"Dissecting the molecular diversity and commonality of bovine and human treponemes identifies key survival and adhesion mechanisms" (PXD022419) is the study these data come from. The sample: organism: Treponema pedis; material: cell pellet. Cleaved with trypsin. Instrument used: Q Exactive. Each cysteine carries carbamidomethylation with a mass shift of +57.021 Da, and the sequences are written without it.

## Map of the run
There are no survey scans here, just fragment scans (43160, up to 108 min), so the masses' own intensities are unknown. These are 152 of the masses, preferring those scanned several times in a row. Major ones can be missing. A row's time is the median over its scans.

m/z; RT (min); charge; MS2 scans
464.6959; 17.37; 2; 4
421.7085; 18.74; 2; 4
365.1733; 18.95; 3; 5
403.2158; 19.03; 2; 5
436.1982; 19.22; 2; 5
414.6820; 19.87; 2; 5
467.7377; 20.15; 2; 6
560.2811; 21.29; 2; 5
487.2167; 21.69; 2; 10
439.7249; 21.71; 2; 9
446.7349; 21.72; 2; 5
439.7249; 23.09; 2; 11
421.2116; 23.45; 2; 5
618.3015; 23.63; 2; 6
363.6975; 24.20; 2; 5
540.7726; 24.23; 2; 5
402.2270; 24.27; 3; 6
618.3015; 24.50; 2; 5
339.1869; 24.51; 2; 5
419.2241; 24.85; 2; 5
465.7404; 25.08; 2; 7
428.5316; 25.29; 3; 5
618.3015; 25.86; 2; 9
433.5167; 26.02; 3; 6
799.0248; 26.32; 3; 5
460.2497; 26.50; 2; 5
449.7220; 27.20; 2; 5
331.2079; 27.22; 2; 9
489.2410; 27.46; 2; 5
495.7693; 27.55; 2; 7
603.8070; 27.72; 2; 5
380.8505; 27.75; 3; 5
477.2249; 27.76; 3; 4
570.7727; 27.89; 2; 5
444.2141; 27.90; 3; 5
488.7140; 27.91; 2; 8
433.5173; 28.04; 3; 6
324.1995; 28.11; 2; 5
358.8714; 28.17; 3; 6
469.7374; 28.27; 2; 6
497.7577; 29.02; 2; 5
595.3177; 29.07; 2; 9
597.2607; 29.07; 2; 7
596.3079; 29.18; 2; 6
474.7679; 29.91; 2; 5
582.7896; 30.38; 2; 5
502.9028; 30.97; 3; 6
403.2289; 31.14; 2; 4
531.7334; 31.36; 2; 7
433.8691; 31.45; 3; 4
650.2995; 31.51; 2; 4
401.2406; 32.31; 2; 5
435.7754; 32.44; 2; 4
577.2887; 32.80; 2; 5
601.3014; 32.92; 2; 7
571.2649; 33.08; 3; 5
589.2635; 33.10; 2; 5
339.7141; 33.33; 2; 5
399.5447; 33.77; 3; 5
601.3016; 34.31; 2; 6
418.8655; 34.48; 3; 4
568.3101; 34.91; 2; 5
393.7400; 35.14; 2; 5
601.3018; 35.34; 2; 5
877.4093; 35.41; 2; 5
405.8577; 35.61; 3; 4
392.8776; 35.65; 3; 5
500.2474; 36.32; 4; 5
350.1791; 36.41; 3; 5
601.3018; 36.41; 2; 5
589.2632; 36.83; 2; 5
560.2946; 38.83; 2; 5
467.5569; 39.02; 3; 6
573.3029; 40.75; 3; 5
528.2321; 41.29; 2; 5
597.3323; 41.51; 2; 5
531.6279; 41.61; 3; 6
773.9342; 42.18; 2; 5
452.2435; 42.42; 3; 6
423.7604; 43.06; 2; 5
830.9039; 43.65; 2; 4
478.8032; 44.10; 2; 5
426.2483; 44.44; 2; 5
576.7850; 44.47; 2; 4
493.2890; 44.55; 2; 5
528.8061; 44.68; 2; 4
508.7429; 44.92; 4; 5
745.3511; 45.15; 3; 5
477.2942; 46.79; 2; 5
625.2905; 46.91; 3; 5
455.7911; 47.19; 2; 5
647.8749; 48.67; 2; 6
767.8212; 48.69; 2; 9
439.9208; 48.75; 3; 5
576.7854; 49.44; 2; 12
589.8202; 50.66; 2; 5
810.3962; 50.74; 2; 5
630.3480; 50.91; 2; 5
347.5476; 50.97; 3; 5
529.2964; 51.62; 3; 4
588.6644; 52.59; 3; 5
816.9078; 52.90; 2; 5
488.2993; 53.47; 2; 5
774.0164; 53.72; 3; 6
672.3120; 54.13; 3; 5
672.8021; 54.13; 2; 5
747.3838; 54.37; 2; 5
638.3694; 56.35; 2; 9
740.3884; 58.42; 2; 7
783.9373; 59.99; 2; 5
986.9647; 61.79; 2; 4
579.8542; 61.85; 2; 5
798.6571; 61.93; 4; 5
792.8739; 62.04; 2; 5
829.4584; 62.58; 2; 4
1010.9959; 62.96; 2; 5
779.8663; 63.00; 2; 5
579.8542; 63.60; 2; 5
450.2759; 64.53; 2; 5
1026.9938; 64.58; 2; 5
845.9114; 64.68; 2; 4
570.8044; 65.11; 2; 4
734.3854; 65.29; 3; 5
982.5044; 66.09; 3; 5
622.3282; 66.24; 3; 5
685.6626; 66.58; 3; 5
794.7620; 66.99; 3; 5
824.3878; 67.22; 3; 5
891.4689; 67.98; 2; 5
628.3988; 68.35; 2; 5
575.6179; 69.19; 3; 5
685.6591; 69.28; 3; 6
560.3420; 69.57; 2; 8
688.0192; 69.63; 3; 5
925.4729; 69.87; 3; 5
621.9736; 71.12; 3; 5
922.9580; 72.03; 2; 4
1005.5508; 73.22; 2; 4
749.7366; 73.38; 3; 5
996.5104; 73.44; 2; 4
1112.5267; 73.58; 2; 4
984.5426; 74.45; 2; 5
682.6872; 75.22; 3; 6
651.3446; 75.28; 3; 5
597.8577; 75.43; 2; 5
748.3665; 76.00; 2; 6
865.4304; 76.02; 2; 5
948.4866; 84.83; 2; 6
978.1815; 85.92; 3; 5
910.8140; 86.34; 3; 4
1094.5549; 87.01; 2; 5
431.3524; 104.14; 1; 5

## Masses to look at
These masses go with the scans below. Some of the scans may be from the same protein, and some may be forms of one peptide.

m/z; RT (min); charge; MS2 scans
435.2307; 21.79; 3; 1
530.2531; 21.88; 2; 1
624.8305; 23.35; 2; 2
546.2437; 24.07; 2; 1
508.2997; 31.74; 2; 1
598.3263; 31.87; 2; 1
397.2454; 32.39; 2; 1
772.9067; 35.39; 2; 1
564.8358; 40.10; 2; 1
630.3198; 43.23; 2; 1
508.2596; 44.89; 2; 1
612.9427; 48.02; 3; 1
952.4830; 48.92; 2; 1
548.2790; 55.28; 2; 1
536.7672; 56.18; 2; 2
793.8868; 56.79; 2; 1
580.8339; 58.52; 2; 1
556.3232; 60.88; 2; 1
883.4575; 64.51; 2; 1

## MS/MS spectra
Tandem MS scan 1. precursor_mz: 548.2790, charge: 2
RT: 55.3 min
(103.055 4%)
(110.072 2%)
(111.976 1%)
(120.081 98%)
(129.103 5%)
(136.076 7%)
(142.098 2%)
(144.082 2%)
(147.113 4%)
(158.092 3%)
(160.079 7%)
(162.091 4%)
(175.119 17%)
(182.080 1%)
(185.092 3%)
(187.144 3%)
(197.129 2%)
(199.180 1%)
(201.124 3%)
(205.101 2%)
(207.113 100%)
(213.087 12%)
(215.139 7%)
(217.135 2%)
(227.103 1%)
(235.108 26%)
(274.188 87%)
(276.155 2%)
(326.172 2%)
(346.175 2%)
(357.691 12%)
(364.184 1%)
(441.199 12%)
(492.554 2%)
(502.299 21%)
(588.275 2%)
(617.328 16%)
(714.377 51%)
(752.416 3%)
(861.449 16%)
Proposed peptide: SFFPDIDVR (99%)
Assignments: a2 = 207.113, imm(F) = 120.081, y2 = 274.188, y6 = 714.377, b2 = 235.108, y4 = 502.299, y1 = 175.119, y5 = 617.328, y7 = 861.449, y6++ = 357.691, int. PD = 213.087, int. PDID = 441.199, int. PD-CO = 185.092, y1-NH3 = 158.092, int. PDI = 326.172

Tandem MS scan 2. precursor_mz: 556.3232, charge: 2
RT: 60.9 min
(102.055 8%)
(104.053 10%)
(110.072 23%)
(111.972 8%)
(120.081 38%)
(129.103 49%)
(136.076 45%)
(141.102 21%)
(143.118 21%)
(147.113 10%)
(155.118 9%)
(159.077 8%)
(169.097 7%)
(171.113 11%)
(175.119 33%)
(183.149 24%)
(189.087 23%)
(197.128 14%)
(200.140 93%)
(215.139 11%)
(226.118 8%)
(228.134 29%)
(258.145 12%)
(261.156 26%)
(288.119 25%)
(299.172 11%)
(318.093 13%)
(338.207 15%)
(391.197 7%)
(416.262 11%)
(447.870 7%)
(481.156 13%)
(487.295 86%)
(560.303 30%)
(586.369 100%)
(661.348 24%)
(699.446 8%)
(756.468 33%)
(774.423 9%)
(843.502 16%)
Proposed peptide: (-17.03)-QILLTGEINK (90%)
Assignments: y1-H2O = 129.103, y5 = 560.303, y2 = 261.156, y6 = 661.348, b3 = 338.207, a2 = 197.128, y1 = 147.113, imm(E) = 102.055

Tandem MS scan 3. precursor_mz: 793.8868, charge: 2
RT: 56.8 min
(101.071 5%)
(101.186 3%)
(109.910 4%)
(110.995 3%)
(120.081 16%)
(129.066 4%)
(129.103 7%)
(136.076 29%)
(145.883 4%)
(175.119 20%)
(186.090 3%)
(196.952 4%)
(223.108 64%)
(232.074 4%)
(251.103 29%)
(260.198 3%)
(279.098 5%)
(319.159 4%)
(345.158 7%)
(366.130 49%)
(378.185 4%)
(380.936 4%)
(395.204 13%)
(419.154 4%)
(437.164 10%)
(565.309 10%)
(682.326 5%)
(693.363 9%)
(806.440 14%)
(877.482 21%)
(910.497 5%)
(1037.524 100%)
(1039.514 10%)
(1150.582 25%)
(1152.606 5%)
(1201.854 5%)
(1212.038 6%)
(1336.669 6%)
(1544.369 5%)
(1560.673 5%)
Proposed peptide: no peptide assigned

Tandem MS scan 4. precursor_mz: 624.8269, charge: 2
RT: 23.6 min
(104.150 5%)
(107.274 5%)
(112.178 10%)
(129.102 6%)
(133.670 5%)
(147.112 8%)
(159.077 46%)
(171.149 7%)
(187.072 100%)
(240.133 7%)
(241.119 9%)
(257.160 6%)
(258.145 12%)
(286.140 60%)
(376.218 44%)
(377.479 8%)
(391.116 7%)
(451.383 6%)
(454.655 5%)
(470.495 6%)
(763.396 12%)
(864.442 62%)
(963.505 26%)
Proposed peptide: DAVVTSNSVTQK (99%)
Assignments: b2 = 187.072, y8 = 864.442, b3 = 286.140, a2 = 159.077, y3 = 376.218, y9 = 963.505, a3 = 258.145, y7 = 763.396, y1 = 147.112, y1-H2O = 129.102, y2-H2O = 257.160

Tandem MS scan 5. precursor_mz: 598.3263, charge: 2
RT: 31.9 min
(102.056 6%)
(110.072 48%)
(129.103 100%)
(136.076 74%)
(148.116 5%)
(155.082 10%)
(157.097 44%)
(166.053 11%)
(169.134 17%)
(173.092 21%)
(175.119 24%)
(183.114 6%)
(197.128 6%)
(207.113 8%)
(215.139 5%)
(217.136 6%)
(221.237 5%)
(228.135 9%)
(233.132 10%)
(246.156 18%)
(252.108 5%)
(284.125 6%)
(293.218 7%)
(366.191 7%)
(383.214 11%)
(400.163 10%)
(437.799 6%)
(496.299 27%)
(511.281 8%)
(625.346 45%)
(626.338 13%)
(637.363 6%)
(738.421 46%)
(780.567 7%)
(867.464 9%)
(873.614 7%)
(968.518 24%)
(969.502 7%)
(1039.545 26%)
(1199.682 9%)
Proposed peptide: GVATEIEIHAR (99%)
Assignments: a2 = 129.103, imm(H) = 110.072, y6 = 738.421, y5 = 625.346, b2 = 157.097, y4 = 496.299, y9 = 1039.545, y8 = 968.518, y1 = 175.119, int. AT = 173.092, y2 = 246.156, y3 = 383.214, int. AT-H2O = 155.082, y7 = 867.464, b3 = 228.135, y9-H2O++ = 511.281, y3-NH3 = 366.191, imm(E) = 102.056

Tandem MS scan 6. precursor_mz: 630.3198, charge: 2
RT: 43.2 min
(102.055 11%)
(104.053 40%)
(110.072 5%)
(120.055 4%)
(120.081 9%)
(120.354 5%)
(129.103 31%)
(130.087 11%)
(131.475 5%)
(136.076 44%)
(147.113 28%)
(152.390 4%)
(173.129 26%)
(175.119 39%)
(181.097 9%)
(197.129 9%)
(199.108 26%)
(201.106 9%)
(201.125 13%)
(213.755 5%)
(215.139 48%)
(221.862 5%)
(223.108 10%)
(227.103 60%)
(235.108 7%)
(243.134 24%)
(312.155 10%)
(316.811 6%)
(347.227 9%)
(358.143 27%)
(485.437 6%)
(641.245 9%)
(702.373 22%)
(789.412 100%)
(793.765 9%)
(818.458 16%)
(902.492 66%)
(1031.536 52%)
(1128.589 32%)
Proposed peptide: MPEISGEEVLR (99%)
Assignments: y7 = 789.412, y8 = 902.492, int. PE = 227.103, y9 = 1031.536, int. EI-CO = 215.139, imm(M) = 104.053, y1 = 175.119, y10 = 1128.589, b3 = 358.143, int. PE-CO = 199.108, int. IS-CO = 173.129, int. EI = 243.134, y6 = 702.373, int. IS = 201.125, imm(E) = 102.055, a2 = 201.106

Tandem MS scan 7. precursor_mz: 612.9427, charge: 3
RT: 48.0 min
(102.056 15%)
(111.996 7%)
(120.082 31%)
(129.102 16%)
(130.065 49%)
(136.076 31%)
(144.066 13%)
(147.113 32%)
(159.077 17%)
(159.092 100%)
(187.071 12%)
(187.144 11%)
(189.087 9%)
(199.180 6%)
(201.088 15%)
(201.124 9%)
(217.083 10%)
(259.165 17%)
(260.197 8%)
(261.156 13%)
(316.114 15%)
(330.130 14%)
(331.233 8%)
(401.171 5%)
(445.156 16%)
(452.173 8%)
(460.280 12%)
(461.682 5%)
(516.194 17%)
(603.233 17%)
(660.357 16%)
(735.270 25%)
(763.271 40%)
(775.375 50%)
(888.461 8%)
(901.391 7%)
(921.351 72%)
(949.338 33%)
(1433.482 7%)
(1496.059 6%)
Proposed peptide: DTDRDCWLDAEEAIK (99%)
Assignments: imm(W) = 159.092, a7 = 921.351, y7 = 775.375, b6 = 763.271, b7 = 949.338, y1 = 147.113, a6 = 735.270, int. DA-CO = 159.077, b5 = 603.233, y6 = 660.357, y1-H2O = 129.102, int. DAEE = 445.156, int. AE = 201.088, imm(E) = 102.056, int. DAE = 316.114, int. AEE = 330.130, int. DA = 187.071, y4 = 460.280, b2 = 217.083, a2 = 189.087, y8 = 888.461, y3 = 331.233, y2 = 260.197

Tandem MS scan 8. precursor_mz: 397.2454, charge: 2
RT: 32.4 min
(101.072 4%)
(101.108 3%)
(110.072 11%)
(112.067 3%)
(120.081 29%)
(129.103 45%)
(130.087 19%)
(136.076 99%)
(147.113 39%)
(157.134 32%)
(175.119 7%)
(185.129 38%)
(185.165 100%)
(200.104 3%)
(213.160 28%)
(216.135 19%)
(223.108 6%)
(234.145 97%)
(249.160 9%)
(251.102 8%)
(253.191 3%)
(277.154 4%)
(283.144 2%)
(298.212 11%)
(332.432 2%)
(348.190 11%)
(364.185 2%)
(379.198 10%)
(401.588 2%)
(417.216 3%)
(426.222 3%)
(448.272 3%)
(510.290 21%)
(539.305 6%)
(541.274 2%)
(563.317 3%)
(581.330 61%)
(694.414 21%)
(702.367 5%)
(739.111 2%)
Proposed peptide: VLALYSK (99%)
Assignments: a2 = 185.165, imm(Y) = 136.076, y2 = 234.145, y5 = 581.330, y1-H2O = 129.103, y1 = 147.113, int. LA = 185.129, int. LA-CO = 157.134, b2 = 213.160, y4 = 510.290, y6 = 694.414, y1-NH3 = 130.087, y2-H2O = 216.135, int. LAL = 298.212, int. ALY = 348.190, y3-H2O = 379.198, int. LY-CO = 249.160, int. YS = 251.102, int. YS-CO = 223.108, int. LY = 277.154, y5-H2O = 563.317, imm(K) = 101.108, int. LYS = 364.185

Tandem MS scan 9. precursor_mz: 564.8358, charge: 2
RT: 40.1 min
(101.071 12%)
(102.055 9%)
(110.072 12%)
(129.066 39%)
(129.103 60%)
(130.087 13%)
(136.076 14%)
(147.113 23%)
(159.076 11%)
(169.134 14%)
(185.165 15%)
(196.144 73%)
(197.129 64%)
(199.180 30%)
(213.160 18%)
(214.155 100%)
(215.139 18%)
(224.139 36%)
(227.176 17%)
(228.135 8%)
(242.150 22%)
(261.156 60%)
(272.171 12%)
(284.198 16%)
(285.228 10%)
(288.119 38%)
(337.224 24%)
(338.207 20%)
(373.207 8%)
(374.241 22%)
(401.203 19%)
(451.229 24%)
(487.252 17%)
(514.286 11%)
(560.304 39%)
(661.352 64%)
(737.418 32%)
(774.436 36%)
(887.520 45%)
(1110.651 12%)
Against scan 2, this peptide measures about 17.03 Da heavier. Shared peaks include scan 2's y1, y2, y5 and y6.
Proposed peptide: QILLTGEINK (99%)
Assignments: a2 = 214.155, y6 = 661.352, int. LT-H2O = 197.129, y1-H2O = 129.103, y2 = 261.156, y8 = 887.520, y5 = 560.304, int. TGE = 288.119, b2-H2O = 224.139, y7 = 774.436, b7-H2O = 737.418, int. IL-CO = 199.180, b3-H2O = 337.224, y1 = 147.113, y3 = 374.241, b2 = 242.150, b3-NH3 = 338.207, int. LTGE = 401.203, int. LT = 215.139, int. IL = 227.176, y1-NH3 = 130.087, a1 = 101.071, int. TG = 159.076, imm(E) = 102.055, int. IN = 228.135

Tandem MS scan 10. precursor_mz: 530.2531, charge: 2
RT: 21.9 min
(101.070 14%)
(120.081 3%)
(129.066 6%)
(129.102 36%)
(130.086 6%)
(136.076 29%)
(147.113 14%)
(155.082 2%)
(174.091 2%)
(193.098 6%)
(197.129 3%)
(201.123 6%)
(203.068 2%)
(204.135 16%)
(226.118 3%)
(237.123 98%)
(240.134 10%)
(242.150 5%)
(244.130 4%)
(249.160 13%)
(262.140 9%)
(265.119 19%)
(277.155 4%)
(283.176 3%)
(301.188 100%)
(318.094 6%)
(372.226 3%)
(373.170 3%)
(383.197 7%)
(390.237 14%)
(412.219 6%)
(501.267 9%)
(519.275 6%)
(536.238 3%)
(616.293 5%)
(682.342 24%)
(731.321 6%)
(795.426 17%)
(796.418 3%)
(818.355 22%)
Proposed peptide: GALSDDAEPGK (99%)
Assignments: y3 = 301.188, y1-H2O = 129.102, y8 = 818.355, y2 = 204.135, y1 = 147.113, a2 = 101.070, y5 = 501.267, y7 = 731.321, y4-H2O = 412.219, int. SDD = 318.094, b2 = 129.066, y1-NH3 = 130.086, y6 = 616.293, b3 = 242.150, y3-H2O = 283.176
Probable second peptide in the scan: TYIYEKDK (2+, m/z 530.27): y2 = 262.140, b2 = 265.119, y3 = 390.237, y4 = 519.275, y5 = 682.342, y6 = 795.426

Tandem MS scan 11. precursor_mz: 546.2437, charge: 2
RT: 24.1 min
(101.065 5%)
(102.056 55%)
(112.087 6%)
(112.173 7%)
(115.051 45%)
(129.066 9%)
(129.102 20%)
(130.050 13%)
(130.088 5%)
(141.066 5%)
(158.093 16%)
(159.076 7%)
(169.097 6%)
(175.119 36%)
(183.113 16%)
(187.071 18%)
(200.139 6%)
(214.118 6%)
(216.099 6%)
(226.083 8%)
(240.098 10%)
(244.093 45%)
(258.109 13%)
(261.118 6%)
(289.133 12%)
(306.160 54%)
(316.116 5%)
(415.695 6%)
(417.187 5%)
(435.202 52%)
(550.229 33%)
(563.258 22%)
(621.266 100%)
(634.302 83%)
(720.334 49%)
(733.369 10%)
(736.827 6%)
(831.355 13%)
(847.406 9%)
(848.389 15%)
Proposed peptide: GGEQVADEMR (99%)
Assignments: y5 = 621.266, imm(E) = 102.056, y2 = 306.160, y3 = 435.202, y6 = 720.334, b2 = 115.051, b3 = 244.093, y1 = 175.119, y4 = 550.229, int. GE = 187.071, y1-NH3 = 158.093, y7 = 848.389, int. EQ = 258.109, y2-NH3 = 289.133, int. EQ-H2O = 240.098, b3-H2O = 226.083, int. GE-CO = 159.076, imm(R-NH3) = 112.087, a3 = 216.099, y7-H2O++ = 415.695, y3-H2O = 417.187, int. ADE = 316.116
Probable second peptide in the scan: GGENVAQEMR (2+, m/z 545.75): y4 = 563.258, y5 = 634.302, y6 = 733.369, y7 = 847.406

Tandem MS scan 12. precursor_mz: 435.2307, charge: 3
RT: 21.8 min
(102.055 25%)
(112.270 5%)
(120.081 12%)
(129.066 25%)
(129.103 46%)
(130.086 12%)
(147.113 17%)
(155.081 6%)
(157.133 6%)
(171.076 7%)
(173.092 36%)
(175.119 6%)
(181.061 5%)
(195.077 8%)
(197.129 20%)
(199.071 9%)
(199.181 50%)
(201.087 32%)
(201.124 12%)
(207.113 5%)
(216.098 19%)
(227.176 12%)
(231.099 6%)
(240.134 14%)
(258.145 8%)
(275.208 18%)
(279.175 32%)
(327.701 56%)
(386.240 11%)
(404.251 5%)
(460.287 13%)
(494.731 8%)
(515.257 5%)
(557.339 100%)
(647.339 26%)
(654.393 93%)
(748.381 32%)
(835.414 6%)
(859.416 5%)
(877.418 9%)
Proposed peptide: LIAEETGADEKK (99%)
Assignments: a2 = 199.181, y1-H2O = 129.103, y7 = 748.381, y6 = 647.339, imm(E) = 102.055, y2 = 275.208, y1 = 147.113, y1-NH3 = 130.086, b2 = 227.176, y3-H2O = 386.240, y8 = 877.418, y9-H2O++ = 494.731, y8-H2O = 859.416, y3 = 404.251

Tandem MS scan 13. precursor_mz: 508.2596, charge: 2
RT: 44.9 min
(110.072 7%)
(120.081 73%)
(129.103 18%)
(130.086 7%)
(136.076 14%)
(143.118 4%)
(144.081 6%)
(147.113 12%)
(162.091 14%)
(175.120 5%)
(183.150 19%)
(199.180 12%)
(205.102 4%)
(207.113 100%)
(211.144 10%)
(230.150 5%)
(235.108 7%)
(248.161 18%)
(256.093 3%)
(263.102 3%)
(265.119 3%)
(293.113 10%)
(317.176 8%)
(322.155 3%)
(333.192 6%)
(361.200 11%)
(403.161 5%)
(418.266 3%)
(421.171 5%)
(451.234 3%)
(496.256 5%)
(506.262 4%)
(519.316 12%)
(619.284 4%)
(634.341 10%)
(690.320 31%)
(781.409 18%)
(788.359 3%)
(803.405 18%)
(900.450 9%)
Proposed peptide: SFFDTGITK (99%)
Assignments: a2 = 207.113, imm(F) = 120.081, y2 = 248.161, y7 = 781.409, y1-H2O = 129.103, y1 = 147.113, y5 = 519.316, y6 = 634.341, y1-NH3 = 130.086, b2 = 235.108, int. FDTG = 421.171, y2-H2O = 230.150, y4 = 418.266, int. FD = 263.102

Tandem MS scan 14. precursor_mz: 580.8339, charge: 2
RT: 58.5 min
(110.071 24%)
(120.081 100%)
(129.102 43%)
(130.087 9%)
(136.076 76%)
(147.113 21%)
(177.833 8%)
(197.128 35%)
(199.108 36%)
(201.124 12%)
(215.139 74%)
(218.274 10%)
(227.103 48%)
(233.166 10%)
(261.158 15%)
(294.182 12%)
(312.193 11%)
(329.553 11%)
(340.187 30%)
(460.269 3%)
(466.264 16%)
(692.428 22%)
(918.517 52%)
Proposed peptide: ELPEIITAFK (95%)
Assignments: imm(F) = 120.081, a2 = 215.139, y8 = 918.517, int. PE = 227.103, y1-H2O = 129.102, int. PE-CO = 199.108, b3 = 340.187, y6 = 692.428, y1 = 147.113, y4 = 466.264, y2 = 294.182, a3 = 312.193, y1-NH3 = 130.087

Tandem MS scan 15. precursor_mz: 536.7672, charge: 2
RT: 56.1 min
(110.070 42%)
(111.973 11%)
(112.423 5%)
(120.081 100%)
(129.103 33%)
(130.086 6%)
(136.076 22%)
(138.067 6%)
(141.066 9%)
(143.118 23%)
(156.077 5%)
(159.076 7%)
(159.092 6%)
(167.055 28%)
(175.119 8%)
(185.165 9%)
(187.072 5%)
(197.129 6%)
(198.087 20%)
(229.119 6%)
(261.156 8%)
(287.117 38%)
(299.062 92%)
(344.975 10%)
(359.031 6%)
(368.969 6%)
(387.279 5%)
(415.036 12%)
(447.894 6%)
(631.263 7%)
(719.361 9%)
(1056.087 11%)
Proposed peptide: unassigned

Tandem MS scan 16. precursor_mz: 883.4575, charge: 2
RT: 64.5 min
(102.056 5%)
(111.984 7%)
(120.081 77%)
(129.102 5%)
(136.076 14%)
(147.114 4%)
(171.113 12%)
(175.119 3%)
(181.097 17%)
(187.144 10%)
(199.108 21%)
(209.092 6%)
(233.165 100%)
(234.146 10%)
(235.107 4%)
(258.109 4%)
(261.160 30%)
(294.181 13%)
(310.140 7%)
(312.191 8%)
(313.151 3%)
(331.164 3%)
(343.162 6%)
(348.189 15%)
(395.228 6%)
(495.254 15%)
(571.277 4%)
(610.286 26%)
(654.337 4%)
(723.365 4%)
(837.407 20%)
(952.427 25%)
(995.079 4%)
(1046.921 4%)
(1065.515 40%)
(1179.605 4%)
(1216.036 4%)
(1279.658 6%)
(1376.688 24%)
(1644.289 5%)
Proposed peptide: FIEPTILDNIDFNSK (99%)
Assignments: a2 = 233.165, imm(F) = 120.081, y9 = 1065.515, b2 = 261.160, y5 = 610.286, y8 = 952.427, y12 = 1376.688, int. PT = 199.108, y7 = 837.407, int. PT-H2O = 181.097, y4 = 495.254, y3 = 348.189, int. PTI-H2O = 294.181, int. PT-CO = 171.113, y2 = 234.146, int. PTI = 312.191, int. LDN = 343.162, y11 = 1279.658, y1-H2O = 129.102, imm(E) = 102.056, y6 = 723.365, y1 = 147.114, y3-NH3 = 331.164

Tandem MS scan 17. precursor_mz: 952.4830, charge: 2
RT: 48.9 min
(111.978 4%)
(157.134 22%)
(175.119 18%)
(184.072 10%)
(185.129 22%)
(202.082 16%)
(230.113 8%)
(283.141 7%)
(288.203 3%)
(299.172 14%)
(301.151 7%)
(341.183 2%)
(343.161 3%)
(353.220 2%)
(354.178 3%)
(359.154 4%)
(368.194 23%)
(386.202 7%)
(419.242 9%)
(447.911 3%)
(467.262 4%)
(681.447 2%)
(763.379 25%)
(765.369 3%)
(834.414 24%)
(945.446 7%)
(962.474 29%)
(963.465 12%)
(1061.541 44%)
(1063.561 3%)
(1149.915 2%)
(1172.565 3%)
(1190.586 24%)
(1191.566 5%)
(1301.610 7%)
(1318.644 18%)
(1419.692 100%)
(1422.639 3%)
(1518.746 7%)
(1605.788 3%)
Proposed peptide: AINSVTQEVQAGSAEMLR (99%)
Assignments: y13 = 1419.692, y10 = 1061.541, y9 = 962.474, y7 = 763.379, y8 = 834.414, y11 = 1190.586, b4-H2O = 368.194, a2 = 157.134, b2 = 185.129, y12 = 1318.644, y1 = 175.119, int. NS = 202.082, b3 = 299.172, int. NS-H2O = 184.072, y3 = 419.242, int. TQ = 230.113, b4 = 386.202, y9-NH3 = 945.446, y12-NH3 = 1301.610, int. NSV-H2O = 283.141, int. NSV = 301.151, b5-H2O = 467.262, int. TQE = 359.154, y2 = 288.203, y15 = 1605.788, y11-H2O = 1172.565

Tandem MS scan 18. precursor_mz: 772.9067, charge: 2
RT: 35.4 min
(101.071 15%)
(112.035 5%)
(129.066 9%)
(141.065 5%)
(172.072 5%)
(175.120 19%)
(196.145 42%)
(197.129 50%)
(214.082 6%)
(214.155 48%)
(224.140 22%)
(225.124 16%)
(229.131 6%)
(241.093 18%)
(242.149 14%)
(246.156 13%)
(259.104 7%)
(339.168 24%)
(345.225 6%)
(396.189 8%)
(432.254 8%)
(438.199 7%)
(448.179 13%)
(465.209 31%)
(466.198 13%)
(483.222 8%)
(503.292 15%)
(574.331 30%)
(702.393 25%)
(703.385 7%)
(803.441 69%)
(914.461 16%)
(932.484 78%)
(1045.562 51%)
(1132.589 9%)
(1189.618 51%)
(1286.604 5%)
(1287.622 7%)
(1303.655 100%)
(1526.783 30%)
Proposed peptide: QLNGSIETQAASVAR (99%)
Assignments: y13 = 1303.655, y9 = 932.484, y8 = 803.441, y10 = 1045.562, y12 = 1189.618, a2 = 214.155, y6 = 574.331, y7 = 702.393, b3-NH3 = 339.168, b2-H2O = 224.140, y1 = 175.120, int. NGS-H2O = 241.093, y9-H2O = 914.461, b2-NH3 = 225.124, y5 = 503.292, a1 = 101.071, b2 = 242.149, y2 = 246.156, y11 = 1132.589, b5-NH3 = 483.222, y4 = 432.254, b4-NH3 = 396.189, int. NGS = 259.104, y3 = 345.225, y2-NH3 = 229.131, int. NG = 172.072

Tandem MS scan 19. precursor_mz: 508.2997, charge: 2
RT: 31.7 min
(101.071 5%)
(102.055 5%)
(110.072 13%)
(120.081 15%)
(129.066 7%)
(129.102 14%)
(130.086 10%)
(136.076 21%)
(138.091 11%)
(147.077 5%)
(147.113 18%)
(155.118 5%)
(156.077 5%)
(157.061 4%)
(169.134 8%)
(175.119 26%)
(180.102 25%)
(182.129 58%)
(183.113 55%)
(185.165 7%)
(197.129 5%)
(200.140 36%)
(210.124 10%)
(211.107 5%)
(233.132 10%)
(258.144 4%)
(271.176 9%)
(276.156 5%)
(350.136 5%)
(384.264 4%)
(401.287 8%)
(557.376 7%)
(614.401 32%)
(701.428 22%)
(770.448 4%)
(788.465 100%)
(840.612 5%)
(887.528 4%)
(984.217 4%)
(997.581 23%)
Proposed peptide: GAVRDKIEK (70%)
Assignments: y6 = 788.465, a3 = 200.140, y1 = 147.113, y1-H2O = 129.102, b3-H2O = 210.124, y1-NH3 = 130.086, b2 = 129.066, imm(E) = 102.055, a2 = 101.071, y2 = 276.156, y2-H2O = 258.144, y6-H2O = 770.448, y7 = 887.528

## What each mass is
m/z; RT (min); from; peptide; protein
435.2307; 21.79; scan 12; LIAEETGADEKK; clpP
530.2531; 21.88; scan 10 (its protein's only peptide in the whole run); GALSDDAEPGK; Lipoprotein (S6A2N4) (rests on one peptide)
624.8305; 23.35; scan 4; DAVVTSNSVTQK; Methyl-accepting chemotaxis protein (A0AAE6IVV8)
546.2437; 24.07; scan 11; GGEQVADEMR; Methyl-accepting chemotaxis protein (A0AAE6IVV8)
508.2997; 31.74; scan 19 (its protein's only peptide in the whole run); GAVRDKIEK (uncertain); Histidinol dehydrogenase (A0A1H8ZVW9), if the peptide is right (rests on one peptide)
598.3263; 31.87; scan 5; GVATEIEIHAR; clpP
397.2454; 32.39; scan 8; VLALYSK; Methyl-accepting chemotaxis protein (A0AAE6IVV8)
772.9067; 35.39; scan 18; QLNGSIETQAASVAR; Methyl-accepting chemotaxis protein (A0AAE6IVV8)
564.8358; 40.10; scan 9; QILLTGEINK; clpP
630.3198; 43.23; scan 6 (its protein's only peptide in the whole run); MPEISGEEVLR; atoC (rests on one peptide)
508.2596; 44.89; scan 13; SFFDTGITK; Aldehyde dehydrogenase (S6A8E4)
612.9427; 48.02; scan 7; DTDRDCWLDAEEAIK; clpP
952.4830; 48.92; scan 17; AINSVTQEVQAGSAEMLR; Methyl-accepting chemotaxis protein (A0AAE6IVV8)
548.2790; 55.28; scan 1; SFFPDIDVR; Aldehyde dehydrogenase (S6A8E4)
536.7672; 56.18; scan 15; no label; -
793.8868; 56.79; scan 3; no label; -
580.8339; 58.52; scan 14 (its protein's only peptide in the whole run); ELPEIITAFK; Methyltransferase (S6A8V0) (rests on one peptide)
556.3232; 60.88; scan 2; (-17.03)-QILLTGEINK; clpP
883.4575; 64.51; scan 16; FIEPTILDNIDFNSK; Aldehyde dehydrogenase (S6A8E4)

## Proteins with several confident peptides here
- Scans 1, 13 and 16: 3 peptides of Aldehyde dehydrogenase (TPE_1189, S6A8E4, Treponema pedis). These scans cover residues 14-22, 316-330 and 433-441 of its 457 residues.
- Scans 2, 5, 7, 9 and 12: 4 peptides of ATP-dependent Clp protease proteolytic subunit (clpP, S5ZWH4, Treponema pedis). These scans cover residues 65-74, 167-177, 189-200 and 204-218 of its 233 residues.
- Scans 4, 8, 11, 17 and 18: 5 peptides of Methyl-accepting chemotaxis protein (FUT82_14555, A0AAE6IVV8, Treponema phagedenis). These scans cover residues 76-82, 332-346, 384-395 and 521-548 of its 601 residues.